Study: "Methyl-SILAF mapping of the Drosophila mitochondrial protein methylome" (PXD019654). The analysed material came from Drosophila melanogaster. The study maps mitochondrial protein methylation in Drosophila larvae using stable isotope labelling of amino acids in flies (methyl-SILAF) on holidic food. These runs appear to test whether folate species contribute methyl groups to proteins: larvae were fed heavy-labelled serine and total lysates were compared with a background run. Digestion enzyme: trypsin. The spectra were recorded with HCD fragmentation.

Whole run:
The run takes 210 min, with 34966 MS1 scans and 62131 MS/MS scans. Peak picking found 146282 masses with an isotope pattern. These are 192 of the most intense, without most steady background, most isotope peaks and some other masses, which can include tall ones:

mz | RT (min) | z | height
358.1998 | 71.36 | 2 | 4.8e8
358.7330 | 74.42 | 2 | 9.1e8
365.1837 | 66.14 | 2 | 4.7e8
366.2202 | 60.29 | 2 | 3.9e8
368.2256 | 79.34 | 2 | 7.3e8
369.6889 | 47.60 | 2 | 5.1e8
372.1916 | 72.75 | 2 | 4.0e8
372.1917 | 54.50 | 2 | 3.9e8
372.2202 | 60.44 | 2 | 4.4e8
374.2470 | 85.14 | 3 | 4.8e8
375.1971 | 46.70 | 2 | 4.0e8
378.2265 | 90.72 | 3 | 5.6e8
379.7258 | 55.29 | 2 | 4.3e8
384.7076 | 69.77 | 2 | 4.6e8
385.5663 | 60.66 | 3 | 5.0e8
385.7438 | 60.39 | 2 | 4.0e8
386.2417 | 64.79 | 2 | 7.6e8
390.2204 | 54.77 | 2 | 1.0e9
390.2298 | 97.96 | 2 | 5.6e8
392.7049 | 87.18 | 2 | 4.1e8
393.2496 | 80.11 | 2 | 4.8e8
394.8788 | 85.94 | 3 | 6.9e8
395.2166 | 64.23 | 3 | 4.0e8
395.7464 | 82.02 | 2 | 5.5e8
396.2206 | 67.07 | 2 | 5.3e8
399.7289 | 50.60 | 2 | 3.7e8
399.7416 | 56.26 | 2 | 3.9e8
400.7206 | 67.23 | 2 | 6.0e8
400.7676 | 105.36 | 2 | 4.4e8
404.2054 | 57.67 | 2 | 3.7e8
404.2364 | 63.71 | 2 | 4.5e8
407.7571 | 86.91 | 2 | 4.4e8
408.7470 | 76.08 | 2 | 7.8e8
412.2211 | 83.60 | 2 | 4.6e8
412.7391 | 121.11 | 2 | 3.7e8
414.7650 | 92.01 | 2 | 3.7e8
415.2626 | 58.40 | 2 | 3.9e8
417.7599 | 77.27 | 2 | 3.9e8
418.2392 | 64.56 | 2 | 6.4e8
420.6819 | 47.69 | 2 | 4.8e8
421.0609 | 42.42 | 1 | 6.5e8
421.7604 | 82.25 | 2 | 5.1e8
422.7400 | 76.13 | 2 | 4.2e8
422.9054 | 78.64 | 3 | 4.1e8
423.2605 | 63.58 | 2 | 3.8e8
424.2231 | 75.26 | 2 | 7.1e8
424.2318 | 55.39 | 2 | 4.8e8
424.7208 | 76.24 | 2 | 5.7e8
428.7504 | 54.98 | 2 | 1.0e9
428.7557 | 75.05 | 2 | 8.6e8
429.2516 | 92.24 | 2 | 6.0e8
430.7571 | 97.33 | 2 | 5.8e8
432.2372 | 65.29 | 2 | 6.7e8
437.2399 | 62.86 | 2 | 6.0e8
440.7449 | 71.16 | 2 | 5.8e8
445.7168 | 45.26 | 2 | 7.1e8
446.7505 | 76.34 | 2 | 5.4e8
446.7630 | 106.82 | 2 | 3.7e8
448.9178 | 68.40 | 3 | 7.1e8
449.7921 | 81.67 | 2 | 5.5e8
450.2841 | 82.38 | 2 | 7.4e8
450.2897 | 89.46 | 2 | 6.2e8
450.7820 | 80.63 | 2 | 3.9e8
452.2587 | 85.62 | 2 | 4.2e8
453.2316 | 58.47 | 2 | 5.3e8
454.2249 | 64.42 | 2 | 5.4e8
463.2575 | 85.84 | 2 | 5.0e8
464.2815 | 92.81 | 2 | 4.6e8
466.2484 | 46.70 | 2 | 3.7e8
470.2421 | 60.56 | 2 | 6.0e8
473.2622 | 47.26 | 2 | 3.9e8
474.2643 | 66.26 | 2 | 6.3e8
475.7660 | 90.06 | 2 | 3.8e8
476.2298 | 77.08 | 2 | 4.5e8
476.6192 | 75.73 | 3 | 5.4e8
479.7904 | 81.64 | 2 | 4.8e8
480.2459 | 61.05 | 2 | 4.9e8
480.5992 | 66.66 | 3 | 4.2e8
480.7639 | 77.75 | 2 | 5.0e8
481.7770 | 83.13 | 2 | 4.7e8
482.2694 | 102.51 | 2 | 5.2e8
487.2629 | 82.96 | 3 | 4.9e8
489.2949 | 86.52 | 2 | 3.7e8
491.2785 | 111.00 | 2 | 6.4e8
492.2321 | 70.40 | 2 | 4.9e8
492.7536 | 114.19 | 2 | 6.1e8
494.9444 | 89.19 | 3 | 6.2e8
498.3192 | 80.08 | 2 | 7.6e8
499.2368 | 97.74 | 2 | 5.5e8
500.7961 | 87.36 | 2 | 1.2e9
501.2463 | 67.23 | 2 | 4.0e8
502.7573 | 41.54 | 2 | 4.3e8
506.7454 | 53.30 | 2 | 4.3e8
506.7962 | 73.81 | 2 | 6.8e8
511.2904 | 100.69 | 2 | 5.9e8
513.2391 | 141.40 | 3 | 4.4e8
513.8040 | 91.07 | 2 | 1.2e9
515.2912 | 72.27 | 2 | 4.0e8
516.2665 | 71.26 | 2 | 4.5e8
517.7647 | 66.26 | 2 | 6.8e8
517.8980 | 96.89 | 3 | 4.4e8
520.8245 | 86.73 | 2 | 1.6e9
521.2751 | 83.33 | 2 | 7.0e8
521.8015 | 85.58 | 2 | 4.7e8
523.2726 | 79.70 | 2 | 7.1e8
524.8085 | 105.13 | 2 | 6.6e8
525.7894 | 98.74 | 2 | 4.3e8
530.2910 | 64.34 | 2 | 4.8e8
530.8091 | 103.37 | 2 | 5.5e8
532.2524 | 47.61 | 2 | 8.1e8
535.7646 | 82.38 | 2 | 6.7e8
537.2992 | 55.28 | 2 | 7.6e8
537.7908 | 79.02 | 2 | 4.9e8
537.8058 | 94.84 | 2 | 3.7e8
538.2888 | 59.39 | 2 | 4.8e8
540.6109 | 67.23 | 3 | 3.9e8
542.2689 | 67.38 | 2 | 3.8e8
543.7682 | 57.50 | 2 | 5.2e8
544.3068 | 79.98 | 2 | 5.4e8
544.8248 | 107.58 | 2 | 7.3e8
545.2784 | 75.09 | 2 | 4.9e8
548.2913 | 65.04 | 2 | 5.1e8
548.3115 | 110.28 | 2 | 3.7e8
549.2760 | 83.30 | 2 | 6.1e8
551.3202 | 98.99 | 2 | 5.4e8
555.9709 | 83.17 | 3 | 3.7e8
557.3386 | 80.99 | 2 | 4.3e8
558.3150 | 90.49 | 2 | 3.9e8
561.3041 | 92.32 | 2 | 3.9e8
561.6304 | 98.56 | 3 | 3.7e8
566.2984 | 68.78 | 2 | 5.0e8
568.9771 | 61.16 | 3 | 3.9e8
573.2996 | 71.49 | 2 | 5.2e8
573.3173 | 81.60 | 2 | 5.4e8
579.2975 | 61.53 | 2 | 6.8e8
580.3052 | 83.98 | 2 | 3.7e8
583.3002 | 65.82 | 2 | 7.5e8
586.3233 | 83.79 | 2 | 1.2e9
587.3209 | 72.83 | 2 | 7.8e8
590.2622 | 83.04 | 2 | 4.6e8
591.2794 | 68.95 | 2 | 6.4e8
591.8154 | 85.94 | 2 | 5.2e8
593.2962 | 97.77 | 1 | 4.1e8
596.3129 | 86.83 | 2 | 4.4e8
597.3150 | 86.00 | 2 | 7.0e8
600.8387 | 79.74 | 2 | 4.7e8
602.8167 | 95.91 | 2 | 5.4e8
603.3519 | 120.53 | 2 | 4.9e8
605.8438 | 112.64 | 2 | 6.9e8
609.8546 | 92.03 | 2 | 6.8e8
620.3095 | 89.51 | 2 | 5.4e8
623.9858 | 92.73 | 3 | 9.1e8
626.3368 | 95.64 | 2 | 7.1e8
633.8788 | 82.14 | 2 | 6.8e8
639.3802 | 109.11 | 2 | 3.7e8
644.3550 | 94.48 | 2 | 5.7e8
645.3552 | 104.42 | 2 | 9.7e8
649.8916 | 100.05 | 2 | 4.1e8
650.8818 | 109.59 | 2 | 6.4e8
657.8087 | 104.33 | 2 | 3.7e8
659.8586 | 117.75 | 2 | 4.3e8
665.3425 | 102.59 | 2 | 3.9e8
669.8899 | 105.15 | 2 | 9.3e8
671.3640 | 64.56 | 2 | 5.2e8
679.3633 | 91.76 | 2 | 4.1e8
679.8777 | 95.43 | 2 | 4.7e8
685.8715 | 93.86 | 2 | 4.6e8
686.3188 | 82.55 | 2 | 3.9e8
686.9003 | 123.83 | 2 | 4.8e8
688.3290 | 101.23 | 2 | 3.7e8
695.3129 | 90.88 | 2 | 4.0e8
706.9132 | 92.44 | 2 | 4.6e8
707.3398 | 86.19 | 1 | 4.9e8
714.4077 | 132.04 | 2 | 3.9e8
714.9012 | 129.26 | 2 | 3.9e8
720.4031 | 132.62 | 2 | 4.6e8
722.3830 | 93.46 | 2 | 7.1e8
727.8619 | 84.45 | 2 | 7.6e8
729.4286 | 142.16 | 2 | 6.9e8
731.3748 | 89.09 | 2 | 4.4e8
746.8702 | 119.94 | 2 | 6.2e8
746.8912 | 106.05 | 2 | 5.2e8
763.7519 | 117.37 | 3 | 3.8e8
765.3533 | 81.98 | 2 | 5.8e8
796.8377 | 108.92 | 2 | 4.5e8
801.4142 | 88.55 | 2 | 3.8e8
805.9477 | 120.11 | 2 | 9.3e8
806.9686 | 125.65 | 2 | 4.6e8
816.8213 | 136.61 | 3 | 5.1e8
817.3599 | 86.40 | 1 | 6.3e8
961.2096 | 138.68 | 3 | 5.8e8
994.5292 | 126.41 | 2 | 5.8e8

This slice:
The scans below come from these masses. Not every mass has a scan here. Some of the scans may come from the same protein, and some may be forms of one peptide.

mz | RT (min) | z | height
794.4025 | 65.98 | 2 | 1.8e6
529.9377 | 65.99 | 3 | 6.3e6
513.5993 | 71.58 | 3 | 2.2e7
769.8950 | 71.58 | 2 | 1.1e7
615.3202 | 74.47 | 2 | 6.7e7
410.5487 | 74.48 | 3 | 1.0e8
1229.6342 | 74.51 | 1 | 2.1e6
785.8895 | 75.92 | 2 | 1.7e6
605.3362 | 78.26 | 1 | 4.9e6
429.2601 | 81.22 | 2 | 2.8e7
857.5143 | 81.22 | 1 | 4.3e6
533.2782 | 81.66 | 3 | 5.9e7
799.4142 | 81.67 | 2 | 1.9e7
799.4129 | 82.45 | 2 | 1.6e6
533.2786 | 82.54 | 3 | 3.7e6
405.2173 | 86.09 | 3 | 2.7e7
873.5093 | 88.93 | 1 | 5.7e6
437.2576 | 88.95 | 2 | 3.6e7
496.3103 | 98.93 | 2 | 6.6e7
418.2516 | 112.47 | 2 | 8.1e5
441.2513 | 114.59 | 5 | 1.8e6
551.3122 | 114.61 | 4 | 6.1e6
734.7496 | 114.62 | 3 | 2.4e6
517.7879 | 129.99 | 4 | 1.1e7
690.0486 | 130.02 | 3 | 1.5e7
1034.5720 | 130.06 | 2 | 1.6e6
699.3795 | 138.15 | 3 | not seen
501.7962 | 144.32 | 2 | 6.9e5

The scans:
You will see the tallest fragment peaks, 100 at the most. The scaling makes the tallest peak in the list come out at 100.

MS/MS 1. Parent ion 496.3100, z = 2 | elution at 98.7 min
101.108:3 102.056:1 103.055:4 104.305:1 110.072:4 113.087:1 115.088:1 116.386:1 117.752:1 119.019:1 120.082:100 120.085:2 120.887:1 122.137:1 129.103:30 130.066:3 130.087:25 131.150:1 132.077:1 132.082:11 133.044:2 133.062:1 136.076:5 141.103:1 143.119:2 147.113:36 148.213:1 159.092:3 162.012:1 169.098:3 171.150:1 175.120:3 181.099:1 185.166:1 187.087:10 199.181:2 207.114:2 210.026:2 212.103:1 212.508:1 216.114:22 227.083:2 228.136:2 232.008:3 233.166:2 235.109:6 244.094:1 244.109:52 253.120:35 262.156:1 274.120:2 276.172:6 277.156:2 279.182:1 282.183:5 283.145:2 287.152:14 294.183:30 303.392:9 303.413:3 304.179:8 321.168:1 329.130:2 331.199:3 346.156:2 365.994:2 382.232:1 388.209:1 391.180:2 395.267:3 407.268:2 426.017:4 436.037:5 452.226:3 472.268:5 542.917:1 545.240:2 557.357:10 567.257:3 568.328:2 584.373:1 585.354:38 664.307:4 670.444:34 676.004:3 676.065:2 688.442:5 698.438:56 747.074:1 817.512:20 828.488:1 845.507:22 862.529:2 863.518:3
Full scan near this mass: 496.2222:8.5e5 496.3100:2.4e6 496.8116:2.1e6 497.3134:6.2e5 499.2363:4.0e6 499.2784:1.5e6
Explained peaks: 147.113 -> y1 +K, 294.183 -> y2 +F, 407.268 -> y3 +I, 688.442 -> y6 +PAL, 304.179 -> b2 +FR, 472.268 -> b4 +PA, 585.354 -> b5 +L, 698.438 -> b6 +I, 845.507 -> b7 +F, 129.103 -> y1-H2O, 130.087 -> y1-NH3, 276.172 -> y2-H2O, 277.156 -> y2-NH3, 287.152 -> b2-NH3, 568.328 -> b5-NH3, 828.488 -> b7-NH3, 557.357 -> a5, 670.444 -> a6, 817.512 -> a7, 141.103 -> int(PA-CO), 169.098 -> int(PA), 282.183 -> int(PAL), 395.267 -> int(PALI), 101.108 -> immonium K, 120.082 -> immonium F
Assignment: FRPALIFK
Probability: 0.99

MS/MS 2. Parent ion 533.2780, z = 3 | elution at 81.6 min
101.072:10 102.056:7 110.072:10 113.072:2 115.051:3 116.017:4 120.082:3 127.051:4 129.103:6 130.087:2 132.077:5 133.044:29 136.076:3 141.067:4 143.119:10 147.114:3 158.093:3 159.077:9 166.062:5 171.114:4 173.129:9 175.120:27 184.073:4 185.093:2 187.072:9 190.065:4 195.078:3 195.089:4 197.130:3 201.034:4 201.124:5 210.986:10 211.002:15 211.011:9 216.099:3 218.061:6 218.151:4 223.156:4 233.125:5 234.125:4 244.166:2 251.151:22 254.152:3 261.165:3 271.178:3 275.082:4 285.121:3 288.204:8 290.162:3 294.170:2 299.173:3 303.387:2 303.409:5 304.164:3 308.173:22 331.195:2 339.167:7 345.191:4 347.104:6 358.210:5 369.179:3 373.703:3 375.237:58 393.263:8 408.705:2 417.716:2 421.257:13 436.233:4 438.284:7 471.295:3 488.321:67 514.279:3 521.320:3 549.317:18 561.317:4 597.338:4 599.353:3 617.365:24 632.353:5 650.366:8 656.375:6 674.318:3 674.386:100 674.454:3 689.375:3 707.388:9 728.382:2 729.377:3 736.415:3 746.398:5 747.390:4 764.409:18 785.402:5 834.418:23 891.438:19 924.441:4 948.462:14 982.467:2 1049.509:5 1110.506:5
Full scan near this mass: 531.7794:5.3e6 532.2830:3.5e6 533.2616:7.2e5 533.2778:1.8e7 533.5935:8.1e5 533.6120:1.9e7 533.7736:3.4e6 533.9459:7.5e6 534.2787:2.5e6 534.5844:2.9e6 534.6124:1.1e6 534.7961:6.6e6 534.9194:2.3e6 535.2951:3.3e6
Explained peaks: 175.120 -> y1 +R, 288.204 -> y2 +I, 375.237 -> y3 +S, 488.321 -> y4 +I, 617.365 -> y5 +E, 674.386 -> y6 +G, 834.418 -> y7 +C(+57.02), 417.716 -> y7++, 891.438 -> y8 +G, 948.462 -> y9 +G, 1049.509 -> y10 +T, 251.151 -> b2 +LH, 308.173 -> b3 +G, 421.257 -> b4 +I, 549.317 -> b5 +Q, 650.366 -> b6 +T, 707.388 -> b7 +G, 764.409 -> b8 +G, 924.441 -> b9 +C(+57.02), 1110.506 -> b11 +GE, 158.093 -> y1-NH3, 271.178 -> y2-NH3, 358.210 -> y3-NH3, 471.295 -> y4-NH3, 599.353 -> y5-H2O, 656.375 -> y6-H2O, 408.705 -> y7-H2O++, 290.162 -> b3-H2O, 632.353 -> b6-H2O, 689.375 -> b7-H2O, 345.191 -> b7-H2O++, 746.398 -> b8-H2O, 373.703 -> b8-H2O++, 223.156 -> a2, 393.263 -> a4, 521.320 -> a5, 736.415 -> a8, 115.051 -> int(GG), 141.067 -> int(TG-H2O), 143.119 -> int(GI-CO), 159.077 -> int(TG), 171.114 -> int(GI), 173.129 -> int(IS-CO), 187.072 -> int(GE), 190.065 -> int(GC(+57.02)-CO), 195.089 -> int(HG), 201.124 -> int(IS), 216.099 -> int(TGG), 218.061 -> int(GC(+57.02)), 275.082 -> int(GGC(+57.02)), 299.173 -> int(GIQ), 347.104 -> int(C(+57.02)GE), 436.233 -> int(HGIQ), 101.072 -> immonium Q, 102.056 -> immonium E, 110.072 -> immonium H, 133.044 -> immonium C(cam)
Assignment: LHGIQTGGC(+57.02)GEISIR
Probability: 0.99

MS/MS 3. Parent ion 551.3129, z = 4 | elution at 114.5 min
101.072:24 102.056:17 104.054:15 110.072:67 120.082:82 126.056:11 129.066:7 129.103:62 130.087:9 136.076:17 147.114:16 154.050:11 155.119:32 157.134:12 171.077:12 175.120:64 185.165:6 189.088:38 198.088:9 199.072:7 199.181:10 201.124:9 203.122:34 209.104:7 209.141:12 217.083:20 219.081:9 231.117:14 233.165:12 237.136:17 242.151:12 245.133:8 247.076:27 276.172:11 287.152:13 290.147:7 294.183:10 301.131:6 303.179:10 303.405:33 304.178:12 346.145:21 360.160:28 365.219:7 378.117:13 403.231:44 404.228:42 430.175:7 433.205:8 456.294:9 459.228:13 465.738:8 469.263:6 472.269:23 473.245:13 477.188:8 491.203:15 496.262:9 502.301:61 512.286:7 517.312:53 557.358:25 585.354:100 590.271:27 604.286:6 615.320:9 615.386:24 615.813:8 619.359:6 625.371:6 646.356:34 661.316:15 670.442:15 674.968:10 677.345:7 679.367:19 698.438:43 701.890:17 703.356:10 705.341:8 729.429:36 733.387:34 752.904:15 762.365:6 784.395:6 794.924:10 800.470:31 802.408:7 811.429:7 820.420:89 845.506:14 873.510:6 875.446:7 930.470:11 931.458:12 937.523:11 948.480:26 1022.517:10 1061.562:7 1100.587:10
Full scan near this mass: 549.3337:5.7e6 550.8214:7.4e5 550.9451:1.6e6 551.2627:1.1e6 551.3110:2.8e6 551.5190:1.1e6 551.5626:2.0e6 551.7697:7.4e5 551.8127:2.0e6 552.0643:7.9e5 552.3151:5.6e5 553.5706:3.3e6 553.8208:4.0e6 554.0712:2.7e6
Compared with scan 1, this peptide measures about 1210.62 Da heavier. The peaks in common include that scan's b2, b4, b5, b6 and b7.
Explained peaks: 175.120 -> y1 +R, 290.147 -> y2 +D, 403.231 -> y3 +L, 502.301 -> y4 +V, 615.386 -> y5 +I, 729.429 -> y6 +N, 365.219 -> y6++, 800.470 -> y7 +A, 937.523 -> y8 +H, 469.263 -> y8++, 1100.587 -> y9 +Y, 615.320 -> y10++ +E, 679.367 -> y11++ +K, 752.904 -> y12++ +F, 304.178 -> b2 +FR, 472.269 -> b4 +PA, 585.354 -> b5 +L, 698.438 -> b6 +I, 845.506 -> b7 +F, 701.890 -> b11++, 287.152 -> b2-NH3, 557.358 -> a5, 670.442 -> a6, 430.175 -> int(EYH), 102.056 -> immonium E, 110.072 -> immonium H, 120.082 -> immonium F, 136.076 -> immonium Y
Assignment: FRPALIFKEYHANIVLDR
Probability: 0.99

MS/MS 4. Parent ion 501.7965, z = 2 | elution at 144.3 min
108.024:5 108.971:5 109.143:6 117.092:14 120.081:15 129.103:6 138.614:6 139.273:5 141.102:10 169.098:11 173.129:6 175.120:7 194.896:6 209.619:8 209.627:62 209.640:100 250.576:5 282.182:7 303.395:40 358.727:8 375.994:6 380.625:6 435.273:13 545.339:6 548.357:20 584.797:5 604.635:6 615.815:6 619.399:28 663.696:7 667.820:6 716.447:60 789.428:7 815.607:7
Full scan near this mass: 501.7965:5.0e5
Explained peaks: 175.120 -> y1 +R, 435.273 -> y3 +IF, 548.357 -> y4 +I, 619.399 -> y5 +A, 716.447 -> y6 +P, 358.727 -> y6++, 282.182 -> int(LPA), 120.081 -> immonium F
Assignment: (+42.01)-MLPAIIFR
Probability: 0.99

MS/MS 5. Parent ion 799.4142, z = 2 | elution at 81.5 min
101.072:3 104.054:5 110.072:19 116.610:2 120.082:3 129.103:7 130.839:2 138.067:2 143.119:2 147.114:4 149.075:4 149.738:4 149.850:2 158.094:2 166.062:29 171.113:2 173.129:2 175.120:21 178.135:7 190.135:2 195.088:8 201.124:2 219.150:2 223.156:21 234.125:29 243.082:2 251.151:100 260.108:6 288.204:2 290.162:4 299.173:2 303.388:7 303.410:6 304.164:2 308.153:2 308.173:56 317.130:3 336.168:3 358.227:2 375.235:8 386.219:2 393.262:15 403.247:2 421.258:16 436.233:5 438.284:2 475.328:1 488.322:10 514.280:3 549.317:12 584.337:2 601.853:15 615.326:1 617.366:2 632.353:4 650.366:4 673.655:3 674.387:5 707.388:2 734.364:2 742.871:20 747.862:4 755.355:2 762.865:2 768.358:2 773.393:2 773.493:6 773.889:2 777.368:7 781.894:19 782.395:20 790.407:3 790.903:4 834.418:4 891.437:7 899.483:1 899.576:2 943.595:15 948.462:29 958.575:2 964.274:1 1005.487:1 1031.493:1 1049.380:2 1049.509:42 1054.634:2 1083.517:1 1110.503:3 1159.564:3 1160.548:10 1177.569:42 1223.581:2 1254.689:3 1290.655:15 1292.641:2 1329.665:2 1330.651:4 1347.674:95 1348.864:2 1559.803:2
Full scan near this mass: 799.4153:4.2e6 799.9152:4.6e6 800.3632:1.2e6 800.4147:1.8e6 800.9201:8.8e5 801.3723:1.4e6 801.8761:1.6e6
The same neutral mass as scan 2, in a different charge state and at about the same time. The peaks in common include that scan's y3, y4, y5, y6, y7, y8, y9 and y10.
Explained peaks: 175.120 -> y1 +R, 288.204 -> y2 +I, 375.235 -> y3 +S, 488.322 -> y4 +I, 617.366 -> y5 +E, 674.387 -> y6 +G, 834.418 -> y7 +C(+57.02), 891.437 -> y8 +G, 948.462 -> y9 +G, 1049.509 -> y10 +T, 1177.569 -> y11 +Q, 1290.655 -> y12 +I, 1347.674 -> y13 +G, 742.871 -> y14++ +H, 251.151 -> b2 +LH, 308.173 -> b3 +G, 421.258 -> b4 +I, 549.317 -> b5 +Q, 650.366 -> b6 +T, 707.388 -> b7 +G, 1110.503 -> b11, 1223.581 -> b12 +I, 158.094 -> y1-NH3, 1031.493 -> y10-H2O, 1159.564 -> y11-H2O, 1160.548 -> y11-NH3, 1329.665 -> y13-H2O, 1330.651 -> y13-NH3, 734.364 -> y14-NH3++, 290.162 -> b3-H2O, 403.247 -> b4-H2O, 632.353 -> b6-H2O, 223.156 -> a2, 393.262 -> a4, 790.407 -> parent-H2O++, 790.903 -> parent-NH3++, 143.119 -> int(GI-CO), 171.113 -> int(GI), 173.129 -> int(IS-CO), 195.088 -> int(HG), 201.124 -> int(IS), 299.173 -> int(GIQ), 436.233 -> int(HGIQ), 101.072 -> immonium Q, 110.072 -> immonium H
Assignment: LHGIQTGGC(+57.02)GEISIR
Probability: 0.99

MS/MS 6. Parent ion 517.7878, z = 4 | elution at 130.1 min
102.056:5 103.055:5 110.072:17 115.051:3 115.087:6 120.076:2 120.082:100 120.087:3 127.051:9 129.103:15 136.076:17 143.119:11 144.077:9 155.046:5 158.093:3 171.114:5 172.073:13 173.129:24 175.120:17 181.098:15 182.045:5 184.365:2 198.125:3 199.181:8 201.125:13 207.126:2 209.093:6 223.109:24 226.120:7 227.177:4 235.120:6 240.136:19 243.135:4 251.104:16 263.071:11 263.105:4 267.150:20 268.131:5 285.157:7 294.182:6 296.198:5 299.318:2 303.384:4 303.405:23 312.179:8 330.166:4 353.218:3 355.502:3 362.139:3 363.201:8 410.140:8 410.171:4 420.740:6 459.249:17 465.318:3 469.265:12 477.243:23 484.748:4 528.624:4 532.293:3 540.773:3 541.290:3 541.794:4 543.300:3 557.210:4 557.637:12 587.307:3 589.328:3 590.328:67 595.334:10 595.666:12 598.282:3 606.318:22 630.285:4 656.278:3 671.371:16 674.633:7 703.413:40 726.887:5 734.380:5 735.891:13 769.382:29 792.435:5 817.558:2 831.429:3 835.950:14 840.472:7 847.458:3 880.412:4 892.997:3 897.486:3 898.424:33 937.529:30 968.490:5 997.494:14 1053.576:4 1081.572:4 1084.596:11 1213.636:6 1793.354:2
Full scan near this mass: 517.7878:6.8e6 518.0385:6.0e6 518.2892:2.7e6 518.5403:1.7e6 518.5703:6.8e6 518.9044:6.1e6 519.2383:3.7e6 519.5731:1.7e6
Explained peaks: 175.120 -> y1 +R, 363.201 -> y3 +ST, 477.243 -> y4 +N, 590.328 -> y5 +L, 703.413 -> y6 +I, 840.472 -> y7 +H, 420.740 -> y7++, 937.529 -> y8 +P, 469.265 -> y8++, 1084.596 -> y9 +F, 1213.636 -> y10 +E, 671.371 -> y11++ +K, 735.891 -> y12++ +E, 792.435 -> y13++ +L, 528.624 -> y13+++, 835.950 -> y14++ +S, 557.637 -> y14+++, 595.334 -> y15+++ +L, 172.073 -> b2 +NG, 285.157 -> b3 +L, 158.093 -> y1-NH3, 726.887 -> y12-H2O++, 155.046 -> b2-NH3, 268.131 -> b3-NH3, 606.318 -> b11-NH3++, 144.077 -> a2, 143.119 -> int(GL-CO), 171.114 -> int(GL), 173.129 -> int(LS-CO), 199.181 -> int(LL-CO), 201.125 -> int(LS), 207.126 -> int(PH-CO), 227.177 -> int(LL), 235.120 -> int(PH), 243.135 -> int(LE), 330.166 -> int(SLE), 102.056 -> immonium E, 110.072 -> immonium H, 120.082 -> immonium F, 595.666 -> y15+++ M+1
Assignment: NGLLSLEKEFPHILNSTR
Probability: 0.99
Looks chimeric with: FFDM(+15.99)VEYFFHR (3+, m/z 518.57): 312.179 -> y2, 410.171 -> b3, 459.249 -> y3, 557.210 -> b4, 656.278 -> b5, 769.382 -> y5, 898.424 -> y6, 997.494 -> y7

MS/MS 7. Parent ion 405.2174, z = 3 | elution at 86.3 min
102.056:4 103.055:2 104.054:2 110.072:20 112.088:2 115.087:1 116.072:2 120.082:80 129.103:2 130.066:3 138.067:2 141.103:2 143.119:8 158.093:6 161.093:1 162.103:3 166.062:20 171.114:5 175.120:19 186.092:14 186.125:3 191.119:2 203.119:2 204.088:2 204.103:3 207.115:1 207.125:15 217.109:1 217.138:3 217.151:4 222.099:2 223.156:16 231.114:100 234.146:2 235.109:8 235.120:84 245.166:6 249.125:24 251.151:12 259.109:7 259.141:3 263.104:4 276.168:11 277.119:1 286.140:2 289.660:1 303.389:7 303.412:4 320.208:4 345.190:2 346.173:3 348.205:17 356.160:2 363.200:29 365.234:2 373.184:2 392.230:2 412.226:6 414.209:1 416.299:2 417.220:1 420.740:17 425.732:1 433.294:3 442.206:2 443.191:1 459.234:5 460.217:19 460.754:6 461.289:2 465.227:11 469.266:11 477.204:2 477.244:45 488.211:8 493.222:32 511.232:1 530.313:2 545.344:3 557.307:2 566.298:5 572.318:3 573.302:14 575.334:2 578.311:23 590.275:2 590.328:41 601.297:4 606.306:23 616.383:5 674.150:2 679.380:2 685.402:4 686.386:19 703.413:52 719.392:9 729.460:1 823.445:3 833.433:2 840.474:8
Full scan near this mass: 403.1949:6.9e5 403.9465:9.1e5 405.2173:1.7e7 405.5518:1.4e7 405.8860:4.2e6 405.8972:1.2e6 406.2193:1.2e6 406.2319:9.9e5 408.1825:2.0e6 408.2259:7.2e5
Relative to scan 6, the neutral mass is about 854.49 Da lighter. The peaks in common include scan 6's y1, y3, y4, y5, y6, y7, y7++ and y8++.
Explained peaks: 175.120 -> y1 +R, 276.168 -> y2 +T, 363.200 -> y3 +S, 477.244 -> y4 +N, 590.328 -> y5 +L, 703.413 -> y6 +I, 840.474 -> y7 +H, 420.740 -> y7++, 469.266 -> y8++ +P, 277.119 -> b2 +EF, 511.232 -> b4 +PH, 158.093 -> y1-NH3, 259.141 -> y2-NH3, 345.190 -> y3-H2O, 459.234 -> y4-H2O, 460.217 -> y4-NH3, 572.318 -> y5-H2O, 573.302 -> y5-NH3, 685.402 -> y6-H2O, 686.386 -> y6-NH3, 823.445 -> y7-NH3, 412.226 -> y7-NH3++, 460.754 -> y8-NH3++, 259.109 -> b2-H2O, 356.160 -> b3-H2O, 493.222 -> b4-H2O, 606.306 -> b5-H2O, 719.392 -> b6-H2O, 833.433 -> b7-H2O, 417.220 -> b7-H2O++, 102.056 -> a1, 249.125 -> a2, 207.125 -> int(PH-CO), 223.156 -> int(HI-CO), 235.120 -> int(PH), 251.151 -> int(HI), 348.205 -> int(PHI), 461.289 -> int(PHIL), 575.334 -> int(PHILN), 110.072 -> immonium H, 112.088 -> immonium R-NH3, 120.082 -> immonium F
Assignment: EFPHILNSTR
Probability: 0.99

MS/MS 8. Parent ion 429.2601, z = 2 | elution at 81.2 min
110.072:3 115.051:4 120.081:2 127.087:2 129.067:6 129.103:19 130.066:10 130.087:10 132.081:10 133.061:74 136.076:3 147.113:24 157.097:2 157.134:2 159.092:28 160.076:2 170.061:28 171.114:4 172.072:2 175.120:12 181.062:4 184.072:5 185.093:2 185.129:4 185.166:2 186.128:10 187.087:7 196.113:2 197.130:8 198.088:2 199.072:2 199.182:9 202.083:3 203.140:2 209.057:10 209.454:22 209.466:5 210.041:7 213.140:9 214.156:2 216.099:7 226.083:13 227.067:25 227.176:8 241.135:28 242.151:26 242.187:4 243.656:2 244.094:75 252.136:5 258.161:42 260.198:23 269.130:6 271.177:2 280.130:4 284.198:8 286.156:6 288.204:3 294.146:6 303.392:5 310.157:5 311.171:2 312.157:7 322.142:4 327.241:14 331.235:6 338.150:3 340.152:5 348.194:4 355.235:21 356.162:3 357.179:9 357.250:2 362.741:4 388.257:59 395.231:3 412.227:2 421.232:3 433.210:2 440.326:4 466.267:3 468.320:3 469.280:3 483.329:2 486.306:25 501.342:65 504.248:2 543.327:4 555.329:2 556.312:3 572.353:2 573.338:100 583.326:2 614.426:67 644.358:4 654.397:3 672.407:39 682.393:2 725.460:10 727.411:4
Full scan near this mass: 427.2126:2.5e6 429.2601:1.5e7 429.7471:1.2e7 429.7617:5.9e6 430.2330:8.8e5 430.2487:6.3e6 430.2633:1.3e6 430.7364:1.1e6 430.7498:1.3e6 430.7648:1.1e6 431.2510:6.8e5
Explained peaks: 147.113 -> y1 +K, 260.198 -> y2 +L, 331.235 -> y3 +A, 388.257 -> y4 +G, 501.342 -> y5 +I, 614.426 -> y6 +I, 244.094 -> b2 +DQ, 357.179 -> b3 +I, 129.103 -> y1-H2O, 130.087 -> y1-NH3, 242.187 -> y2-H2O, 725.460 -> y7-NH3, 226.083 -> b2-H2O, 227.067 -> b2-NH3, 340.152 -> b3-NH3, 216.099 -> a2, 242.151 -> int(IGA), 284.198 -> int(IIG), 355.235 -> int(QII)
Assignment: DQIIGALK
Probability: 0.99

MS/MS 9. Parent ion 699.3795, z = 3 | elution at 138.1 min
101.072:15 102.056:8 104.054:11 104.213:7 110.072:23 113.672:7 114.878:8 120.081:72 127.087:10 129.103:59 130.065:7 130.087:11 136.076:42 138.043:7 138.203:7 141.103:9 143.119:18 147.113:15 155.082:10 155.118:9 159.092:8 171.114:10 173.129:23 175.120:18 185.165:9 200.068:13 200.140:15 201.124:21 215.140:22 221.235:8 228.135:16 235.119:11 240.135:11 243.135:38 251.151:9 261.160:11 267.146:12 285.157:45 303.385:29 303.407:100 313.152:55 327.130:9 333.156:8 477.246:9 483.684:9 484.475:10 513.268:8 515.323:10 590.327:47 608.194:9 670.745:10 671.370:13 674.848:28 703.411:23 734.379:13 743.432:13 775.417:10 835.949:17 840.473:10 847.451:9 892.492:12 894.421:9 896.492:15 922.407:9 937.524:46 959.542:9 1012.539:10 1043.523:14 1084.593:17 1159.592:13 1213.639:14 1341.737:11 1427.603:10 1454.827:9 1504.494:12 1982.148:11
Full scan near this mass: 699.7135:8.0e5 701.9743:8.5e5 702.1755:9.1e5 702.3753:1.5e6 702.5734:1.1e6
Relative to scan 6, this peptide measures about 27.99 Da heavier. The peaks in common include that scan's y5, y6, y7, y8, y9, y10, y11++ and y14++. Shifted by that mass: that scan's b2 to 200.068, b3 to 313.152.
Explained peaks: 175.120 -> y1 +R, 477.246 -> y4 +NST, 590.327 -> y5 +L, 703.411 -> y6 +I, 840.473 -> y7 +H, 937.524 -> y8 +P, 1084.593 -> y9 +F, 1213.639 -> y10 +E, 1341.737 -> y11 +K, 671.370 -> y11++, 835.949 -> y14++ +SLE, 892.492 -> y15++ +L, 200.068 -> b2 +(+27.99)-NG, 313.152 -> b3 +L, 513.268 -> b5 +LS, 1012.539 -> b9, 1159.592 -> b10 +F, 285.157 -> a3, 102.056 -> immonium E, 110.072 -> immonium H, 120.081 -> immonium F
Assignment: (+27.99)-NGLLSLEKEFPHILNSTR
Probability: 0.85

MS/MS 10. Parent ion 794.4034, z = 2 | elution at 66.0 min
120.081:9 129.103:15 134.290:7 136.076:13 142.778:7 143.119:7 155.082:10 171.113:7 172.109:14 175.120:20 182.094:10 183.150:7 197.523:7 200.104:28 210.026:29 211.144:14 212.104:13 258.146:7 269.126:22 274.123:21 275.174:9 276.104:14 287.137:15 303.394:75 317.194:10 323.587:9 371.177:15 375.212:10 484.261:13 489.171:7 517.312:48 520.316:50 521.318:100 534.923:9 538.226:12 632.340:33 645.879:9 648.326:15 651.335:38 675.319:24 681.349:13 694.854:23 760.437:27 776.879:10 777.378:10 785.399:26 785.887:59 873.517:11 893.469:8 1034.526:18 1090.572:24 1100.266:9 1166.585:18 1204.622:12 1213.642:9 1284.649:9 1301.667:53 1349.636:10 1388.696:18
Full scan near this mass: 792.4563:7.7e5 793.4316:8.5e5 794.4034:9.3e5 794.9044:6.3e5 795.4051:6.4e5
Explained peaks: 175.120 -> y1 +R, 317.194 -> y3 +AA, 517.312 -> y5 +SL, 632.340 -> y6 +D, 760.437 -> y7 +K, 873.517 -> y8 +I, 1090.572 -> y10 +GC(+57.02), 1204.622 -> y11 +N, 1301.667 -> y12 +P, 651.335 -> y12++, 1388.696 -> y13 +S, 694.854 -> y13++, 200.104 -> b2 +QA, 287.137 -> b3 +S, 1284.649 -> y12-NH3, 182.094 -> b2-H2O, 269.126 -> b3-H2O, 538.226 -> b6-NH3, 172.109 -> a2, 785.399 -> parent-H2O++, 785.887 -> parent-NH3++, 212.104 -> int(PN), 274.123 -> int(C(+57.02)I)
Assignment: QASPNGC(+57.02)IKDSLAAR
Probability: 0.99

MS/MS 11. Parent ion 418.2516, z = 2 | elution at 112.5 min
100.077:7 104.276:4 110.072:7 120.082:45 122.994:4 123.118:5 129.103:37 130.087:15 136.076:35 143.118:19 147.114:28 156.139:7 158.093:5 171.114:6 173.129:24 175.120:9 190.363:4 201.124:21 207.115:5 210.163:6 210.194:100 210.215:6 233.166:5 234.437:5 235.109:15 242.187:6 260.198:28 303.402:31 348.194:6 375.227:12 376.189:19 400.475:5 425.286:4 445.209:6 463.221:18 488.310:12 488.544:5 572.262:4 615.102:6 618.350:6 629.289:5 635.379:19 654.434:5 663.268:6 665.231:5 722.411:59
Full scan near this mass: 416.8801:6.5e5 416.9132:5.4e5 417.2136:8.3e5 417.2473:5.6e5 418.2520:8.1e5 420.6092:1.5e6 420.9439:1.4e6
Explained peaks: 147.114 -> y1 +K, 260.198 -> y2 +I, 375.227 -> y3 +D, 488.310 -> y4 +L, 635.379 -> y5 +F, 722.411 -> y6 +S, 201.124 -> b2 +IS, 348.194 -> b3 +F, 129.103 -> y1-H2O, 130.087 -> y1-NH3, 242.187 -> y2-H2O, 618.350 -> y5-NH3, 173.129 -> a2, 376.189 -> int(FLD), 463.221 -> int(SFLD), 120.082 -> immonium F
Assignment: ISFLDIK
Probability: 0.99

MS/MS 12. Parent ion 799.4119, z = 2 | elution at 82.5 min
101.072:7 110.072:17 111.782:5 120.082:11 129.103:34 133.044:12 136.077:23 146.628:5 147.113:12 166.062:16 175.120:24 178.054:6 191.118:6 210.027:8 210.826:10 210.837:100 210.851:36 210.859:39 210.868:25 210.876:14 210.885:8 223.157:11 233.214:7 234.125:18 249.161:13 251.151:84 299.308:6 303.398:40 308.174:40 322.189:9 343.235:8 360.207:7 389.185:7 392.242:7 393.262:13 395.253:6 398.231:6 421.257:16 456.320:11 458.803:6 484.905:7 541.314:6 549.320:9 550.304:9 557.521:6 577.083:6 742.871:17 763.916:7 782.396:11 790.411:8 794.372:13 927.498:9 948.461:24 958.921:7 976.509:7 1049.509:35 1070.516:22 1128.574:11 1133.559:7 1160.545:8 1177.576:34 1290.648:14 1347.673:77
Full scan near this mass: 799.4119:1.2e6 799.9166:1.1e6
Same neutral mass as scan 2, at another charge. Recurring here: that scan's b2, b3, b4, b5, y1, y9 and y10.
Explained peaks: 175.120 -> y1 +R, 948.461 -> y9, 1049.509 -> y10 +T, 1177.576 -> y11 +Q, 1290.648 -> y12 +I, 1347.673 -> y13 +G, 742.871 -> y14++ +H, 251.151 -> b2 +LH, 308.174 -> b3 +G, 421.257 -> b4 +I, 549.320 -> b5 +Q, 1160.545 -> y11-NH3, 223.157 -> a2, 393.262 -> a4, 790.411 -> parent-H2O++, 101.072 -> immonium Q, 110.072 -> immonium H, 133.044 -> immonium C(cam)
Assignment: LHGIQTGGC(+57.02)GEISIR
Probability: 0.99

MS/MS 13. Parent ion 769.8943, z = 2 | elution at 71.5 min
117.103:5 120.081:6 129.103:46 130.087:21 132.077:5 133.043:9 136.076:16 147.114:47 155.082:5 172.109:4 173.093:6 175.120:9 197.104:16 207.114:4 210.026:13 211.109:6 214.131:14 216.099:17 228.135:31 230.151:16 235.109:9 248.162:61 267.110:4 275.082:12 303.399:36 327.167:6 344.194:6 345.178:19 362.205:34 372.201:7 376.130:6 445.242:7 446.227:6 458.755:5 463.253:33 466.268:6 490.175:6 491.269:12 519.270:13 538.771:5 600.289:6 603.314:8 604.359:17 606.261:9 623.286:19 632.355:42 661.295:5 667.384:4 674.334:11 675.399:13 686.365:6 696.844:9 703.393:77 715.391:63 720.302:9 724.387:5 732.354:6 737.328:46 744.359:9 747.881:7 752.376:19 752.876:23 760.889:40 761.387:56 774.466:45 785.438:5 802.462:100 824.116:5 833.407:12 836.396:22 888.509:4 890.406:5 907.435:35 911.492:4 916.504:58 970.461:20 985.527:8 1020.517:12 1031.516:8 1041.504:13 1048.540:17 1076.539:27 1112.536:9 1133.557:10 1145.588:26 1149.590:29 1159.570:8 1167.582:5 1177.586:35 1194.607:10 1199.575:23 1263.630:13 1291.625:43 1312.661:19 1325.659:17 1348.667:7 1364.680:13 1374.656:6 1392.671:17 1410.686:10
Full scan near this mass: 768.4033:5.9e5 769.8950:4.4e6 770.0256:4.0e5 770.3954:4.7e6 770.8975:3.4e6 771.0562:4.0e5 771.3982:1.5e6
Explained peaks: 147.114 -> y1 +K, 248.162 -> y2 +T, 362.205 -> y3 +N, 463.253 -> y4 +T, 623.286 -> y5 +C(+57.02), 737.328 -> y6 +N, 836.396 -> y7 +V, 907.435 -> y8 +A, 1020.517 -> y9 +L, 1167.582 -> y10 +F, 1325.659 -> y12 +GT, 214.131 -> b2 +GR, 372.201 -> b4 +GT, 519.270 -> b5 +F, 632.355 -> b6 +L, 703.393 -> b7 +A, 802.462 -> b8 +V, 916.504 -> b9 +N, 458.755 -> b9++, 1076.539 -> b10 +C(+57.02), 538.771 -> b10++, 1177.586 -> b11 +T, 1291.625 -> b12 +N, 1392.671 -> b13 +T, 696.844 -> b13++, 129.103 -> y1-H2O, 130.087 -> y1-NH3, 230.151 -> y2-H2O, 344.194 -> y3-H2O, 345.178 -> y3-NH3, 445.242 -> y4-H2O, 446.227 -> y4-NH3, 606.261 -> y5-NH3, 720.302 -> y6-NH3, 890.406 -> y8-NH3, 197.104 -> b2-NH3, 686.365 -> b7-NH3, 785.438 -> b8-NH3, 1159.570 -> b11-H2O, 1374.656 -> b13-H2O, 604.359 -> a6, 675.399 -> a7, 774.466 -> a8, 888.509 -> a9, 1048.540 -> a10, 1149.590 -> a11, 1263.630 -> a12, 1364.680 -> a13, 760.889 -> parent-H2O++, 761.387 -> parent-NH3++, 216.099 -> int(TN), 275.082 -> int(NC(+57.02)), 376.130 -> int(NC(+57.02)T), 490.175 -> int(NC(+57.02)TN), 120.081 -> immonium F, 133.043 -> immonium C(cam)
Assignment: GRGTFLAVNC(+57.02)TNTK
Probability: 0.99
Looks chimeric with: VQISAAHTEAEIDR (2+, m/z 770.40): 175.120 -> y1, 228.135 -> b2, 603.314 -> y5, 732.354 -> y6, 833.407 -> y7, 970.461 -> y8, 1041.504 -> y9, 1112.536 -> y10, 1199.575 -> y11, 1312.661 -> y12

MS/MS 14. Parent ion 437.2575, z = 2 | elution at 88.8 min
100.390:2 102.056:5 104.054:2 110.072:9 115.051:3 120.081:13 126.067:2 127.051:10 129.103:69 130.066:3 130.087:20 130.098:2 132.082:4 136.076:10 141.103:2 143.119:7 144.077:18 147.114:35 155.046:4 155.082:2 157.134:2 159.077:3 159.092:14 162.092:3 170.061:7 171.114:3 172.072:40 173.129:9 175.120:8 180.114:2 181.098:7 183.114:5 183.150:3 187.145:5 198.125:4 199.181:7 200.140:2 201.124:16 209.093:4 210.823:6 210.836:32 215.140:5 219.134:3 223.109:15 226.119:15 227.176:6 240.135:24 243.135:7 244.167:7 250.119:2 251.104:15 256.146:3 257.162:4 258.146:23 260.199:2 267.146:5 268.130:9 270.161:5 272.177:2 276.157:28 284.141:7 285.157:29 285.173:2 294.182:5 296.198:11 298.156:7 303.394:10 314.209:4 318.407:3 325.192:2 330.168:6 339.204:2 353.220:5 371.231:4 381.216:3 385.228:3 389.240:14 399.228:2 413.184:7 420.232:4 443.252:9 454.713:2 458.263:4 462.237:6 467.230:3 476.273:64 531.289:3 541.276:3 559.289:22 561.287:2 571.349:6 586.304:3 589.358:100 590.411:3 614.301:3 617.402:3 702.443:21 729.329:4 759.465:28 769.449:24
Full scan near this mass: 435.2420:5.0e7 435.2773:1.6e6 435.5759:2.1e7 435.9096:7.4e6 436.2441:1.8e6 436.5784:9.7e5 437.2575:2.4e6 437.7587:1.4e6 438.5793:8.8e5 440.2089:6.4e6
Explained peaks: 147.114 -> y1 +K, 276.157 -> y2 +E, 389.240 -> y3 +L, 476.273 -> y4 +S, 589.358 -> y5 +L, 702.443 -> y6 +L, 759.465 -> y7 +G, 172.072 -> b2 +NG, 285.157 -> b3 +L, 129.103 -> y1-H2O, 130.087 -> y1-NH3, 258.146 -> y2-H2O, 371.231 -> y3-H2O, 458.263 -> y4-H2O, 571.349 -> y5-H2O, 155.046 -> b2-NH3, 267.146 -> b3-H2O, 268.130 -> b3-NH3, 381.216 -> b4-NH3, 144.077 -> a2, 257.162 -> a3, 143.119 -> int(GL-CO), 171.114 -> int(GL), 173.129 -> int(LS-CO), 183.114 -> int(LS-H2O), 199.181 -> int(LL-CO), 201.124 -> int(LS), 215.140 -> int(LE-CO), 227.176 -> int(LL), 243.135 -> int(LE), 296.198 -> int(LLS-H2O), 314.209 -> int(LLS), 330.168 -> int(SLE), 443.252 -> int(LSLE), 102.056 -> immonium E
Assignment: NGLLSLEK
Probability: 0.99

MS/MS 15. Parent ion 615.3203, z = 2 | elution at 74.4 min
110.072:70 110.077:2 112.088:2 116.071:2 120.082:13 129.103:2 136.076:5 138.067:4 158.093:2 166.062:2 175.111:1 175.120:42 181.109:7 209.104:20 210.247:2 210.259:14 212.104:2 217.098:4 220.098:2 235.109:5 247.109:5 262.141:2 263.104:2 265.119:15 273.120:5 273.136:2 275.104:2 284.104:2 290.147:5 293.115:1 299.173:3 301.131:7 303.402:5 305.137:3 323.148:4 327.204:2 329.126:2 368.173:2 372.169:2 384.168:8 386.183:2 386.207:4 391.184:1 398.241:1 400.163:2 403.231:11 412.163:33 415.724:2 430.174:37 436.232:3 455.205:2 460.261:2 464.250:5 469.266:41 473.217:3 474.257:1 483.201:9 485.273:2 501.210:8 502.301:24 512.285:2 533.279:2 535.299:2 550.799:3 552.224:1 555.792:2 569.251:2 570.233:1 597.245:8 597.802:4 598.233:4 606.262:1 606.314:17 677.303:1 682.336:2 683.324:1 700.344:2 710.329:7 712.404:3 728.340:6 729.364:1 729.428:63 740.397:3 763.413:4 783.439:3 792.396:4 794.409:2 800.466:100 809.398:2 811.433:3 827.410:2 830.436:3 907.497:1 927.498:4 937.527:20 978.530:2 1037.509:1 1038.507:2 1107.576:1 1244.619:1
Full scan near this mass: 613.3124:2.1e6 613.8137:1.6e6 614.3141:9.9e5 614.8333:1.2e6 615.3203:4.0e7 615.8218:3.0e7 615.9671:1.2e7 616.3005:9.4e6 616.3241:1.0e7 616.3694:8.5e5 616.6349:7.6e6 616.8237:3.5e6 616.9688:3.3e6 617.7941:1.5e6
Relative to scan 3, the neutral mass is about 972.60 Da lighter. Recurring here: scan 3's y1, y2, y3, y4, y6, y7, y8 and y8++.
Explained peaks: 175.120 -> y1 +R, 290.147 -> y2 +D, 403.231 -> y3 +L, 502.301 -> y4 +V, 729.428 -> y6 +NI, 800.466 -> y7 +A, 937.527 -> y8 +H, 469.266 -> y8++, 550.799 -> y9++ +Y, 293.115 -> b2 +EY, 430.174 -> b3 +H, 501.210 -> b4 +A, 728.340 -> b6 +NI, 827.410 -> b7 +V, 158.093 -> y1-NH3, 273.120 -> y2-NH3, 386.207 -> y3-NH3, 485.273 -> y4-NH3, 712.404 -> y6-NH3, 783.439 -> y7-NH3, 460.261 -> y8-H2O++, 275.104 -> b2-H2O, 412.163 -> b3-H2O, 483.201 -> b4-H2O, 597.245 -> b5-H2O, 598.233 -> b5-NH3, 710.329 -> b6-H2O, 809.398 -> b7-H2O, 1037.509 -> b9-H2O, 265.119 -> a2, 473.217 -> a4, 700.344 -> a6, 606.314 -> parent-H2O++, 181.109 -> int(HA-CO), 209.104 -> int(HA), 273.136 -> int(YH-CO), 299.173 -> int(ANI), 301.131 -> int(YH), 323.148 -> int(HAN), 327.204 -> int(NIV), 372.169 -> int(YHA), 398.241 -> int(ANIV), 436.232 -> int(HANI), 110.072 -> immonium H, 112.088 -> immonium R-NH3, 136.076 -> immonium Y, 1038.507 -> b9-H2O M+1
Assignment: EYHANIVLDR
Probability: 0.99
Looks chimeric with: FDPNQHEALFQKEDK (3+, m/z 615.97): 262.141 -> y2, 263.104 -> b2, 391.184 -> y3, 794.409 -> y6, 907.497 -> y7, 978.530 -> y8, 1107.576 -> y9

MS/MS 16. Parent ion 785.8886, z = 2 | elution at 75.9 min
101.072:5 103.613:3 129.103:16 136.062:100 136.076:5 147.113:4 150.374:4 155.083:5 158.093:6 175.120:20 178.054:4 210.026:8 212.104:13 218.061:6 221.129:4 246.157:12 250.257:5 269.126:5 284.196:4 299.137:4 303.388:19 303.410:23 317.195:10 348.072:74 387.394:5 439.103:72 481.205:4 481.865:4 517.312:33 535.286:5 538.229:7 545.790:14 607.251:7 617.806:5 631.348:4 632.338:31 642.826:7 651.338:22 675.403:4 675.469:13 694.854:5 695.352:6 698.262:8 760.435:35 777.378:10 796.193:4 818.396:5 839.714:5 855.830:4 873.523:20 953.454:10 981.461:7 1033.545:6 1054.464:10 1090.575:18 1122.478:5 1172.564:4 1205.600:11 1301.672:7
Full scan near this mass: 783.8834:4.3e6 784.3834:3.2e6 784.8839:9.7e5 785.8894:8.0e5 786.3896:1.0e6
Relative to scan 10, this peptide measures about 17.03 Da lighter. Recurring here: that scan's y5, y6, y7, y8, y10, y12, y12++ and y13++.
Explained peaks: 175.120 -> y1 +R, 246.157 -> y2 +A, 317.195 -> y3 +A, 517.312 -> y5 +SL, 632.338 -> y6 +D, 760.435 -> y7 +K, 873.523 -> y8 +I, 1033.545 -> y9 +C(+57.02), 1090.575 -> y10 +G, 545.790 -> y10++, 1301.672 -> y12 +PN, 651.338 -> y12++, 694.854 -> y13++ +S, 481.205 -> b5, 538.229 -> b6 +G, 698.262 -> b7 +C(+57.02), 1054.464 -> b10 +IKD, 158.093 -> y1-NH3, 642.826 -> y12-NH3++, 155.083 -> a2, 777.378 -> parent-NH3++, 269.126 -> int(PNG), 299.137 -> int(SPN), 101.072 -> immonium Q, 695.352 -> y13++ M+1
Assignment: (-17.03)-QASPNGC(+57.02)IKDSLAAR
Probability: 0.99

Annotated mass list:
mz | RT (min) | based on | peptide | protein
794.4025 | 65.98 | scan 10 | QASPNGC(+57.02)IKDSLAAR | Protein FMC1 homolog (Q0IGZ9)
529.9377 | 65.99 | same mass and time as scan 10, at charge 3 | QASPNGC(+57.02)IKDSLAAR | Protein FMC1 homolog (Q0IGZ9)
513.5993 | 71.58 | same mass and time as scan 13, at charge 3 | GRGTFLAVNC(+57.02)TNTK | Gabat
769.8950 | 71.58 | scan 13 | GRGTFLAVNC(+57.02)TNTK | Gabat
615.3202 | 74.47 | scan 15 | EYHANIVLDR | Gabat
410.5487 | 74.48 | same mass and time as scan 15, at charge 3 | EYHANIVLDR | Gabat
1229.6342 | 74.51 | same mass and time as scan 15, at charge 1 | EYHANIVLDR | Gabat
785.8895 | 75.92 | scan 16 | (-17.03)-QASPNGC(+57.02)IKDSLAAR | Protein FMC1 homolog (Q0IGZ9)
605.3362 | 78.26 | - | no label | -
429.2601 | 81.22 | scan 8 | DQIIGALK | Gabat
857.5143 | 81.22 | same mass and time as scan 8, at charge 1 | DQIIGALK | Gabat
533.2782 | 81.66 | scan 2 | LHGIQTGGC(+57.02)GEISIR | Gabat
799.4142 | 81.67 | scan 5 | LHGIQTGGC(+57.02)GEISIR | Gabat
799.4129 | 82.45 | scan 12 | LHGIQTGGC(+57.02)GEISIR | Gabat
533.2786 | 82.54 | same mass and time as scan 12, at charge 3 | LHGIQTGGC(+57.02)GEISIR | Gabat
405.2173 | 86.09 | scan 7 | EFPHILNSTR | Gabat
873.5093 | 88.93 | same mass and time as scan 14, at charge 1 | NGLLSLEK | Gabat
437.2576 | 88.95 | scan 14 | NGLLSLEK | Gabat
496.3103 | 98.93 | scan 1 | FRPALIFK | Gabat
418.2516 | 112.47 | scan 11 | ISFLDIK | CLS
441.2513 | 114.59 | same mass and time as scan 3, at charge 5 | FRPALIFKEYHANIVLDR | Gabat
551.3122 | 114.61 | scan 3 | FRPALIFKEYHANIVLDR | Gabat
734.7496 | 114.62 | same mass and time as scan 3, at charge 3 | FRPALIFKEYHANIVLDR | Gabat
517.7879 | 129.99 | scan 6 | NGLLSLEKEFPHILNSTR | Gabat
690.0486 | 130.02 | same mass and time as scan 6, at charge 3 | NGLLSLEKEFPHILNSTR | Gabat
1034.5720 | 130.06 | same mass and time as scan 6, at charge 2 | NGLLSLEKEFPHILNSTR | Gabat
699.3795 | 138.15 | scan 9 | (+27.99)-NGLLSLEKEFPHILNSTR | Gabat
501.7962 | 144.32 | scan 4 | (+42.01)-MLPAIIFR | CLS

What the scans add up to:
- Scans 1, 2, 3, 5, 6, 7, 8, 9, 12, 13, 14 and 15: 9 peptides of (S)-3-amino-2-methylpropionate transaminase (Gabat, Q8MYV0). These scans cover residues 404-435 and 438-478 of its 486 residues.
- Scans 4 and 11: 2 peptides of Probable cardiolipin synthase (CMP-forming) (CLS, Q8MZC4). These scans cover residues 1-8 and 48-54 of its 322 residues.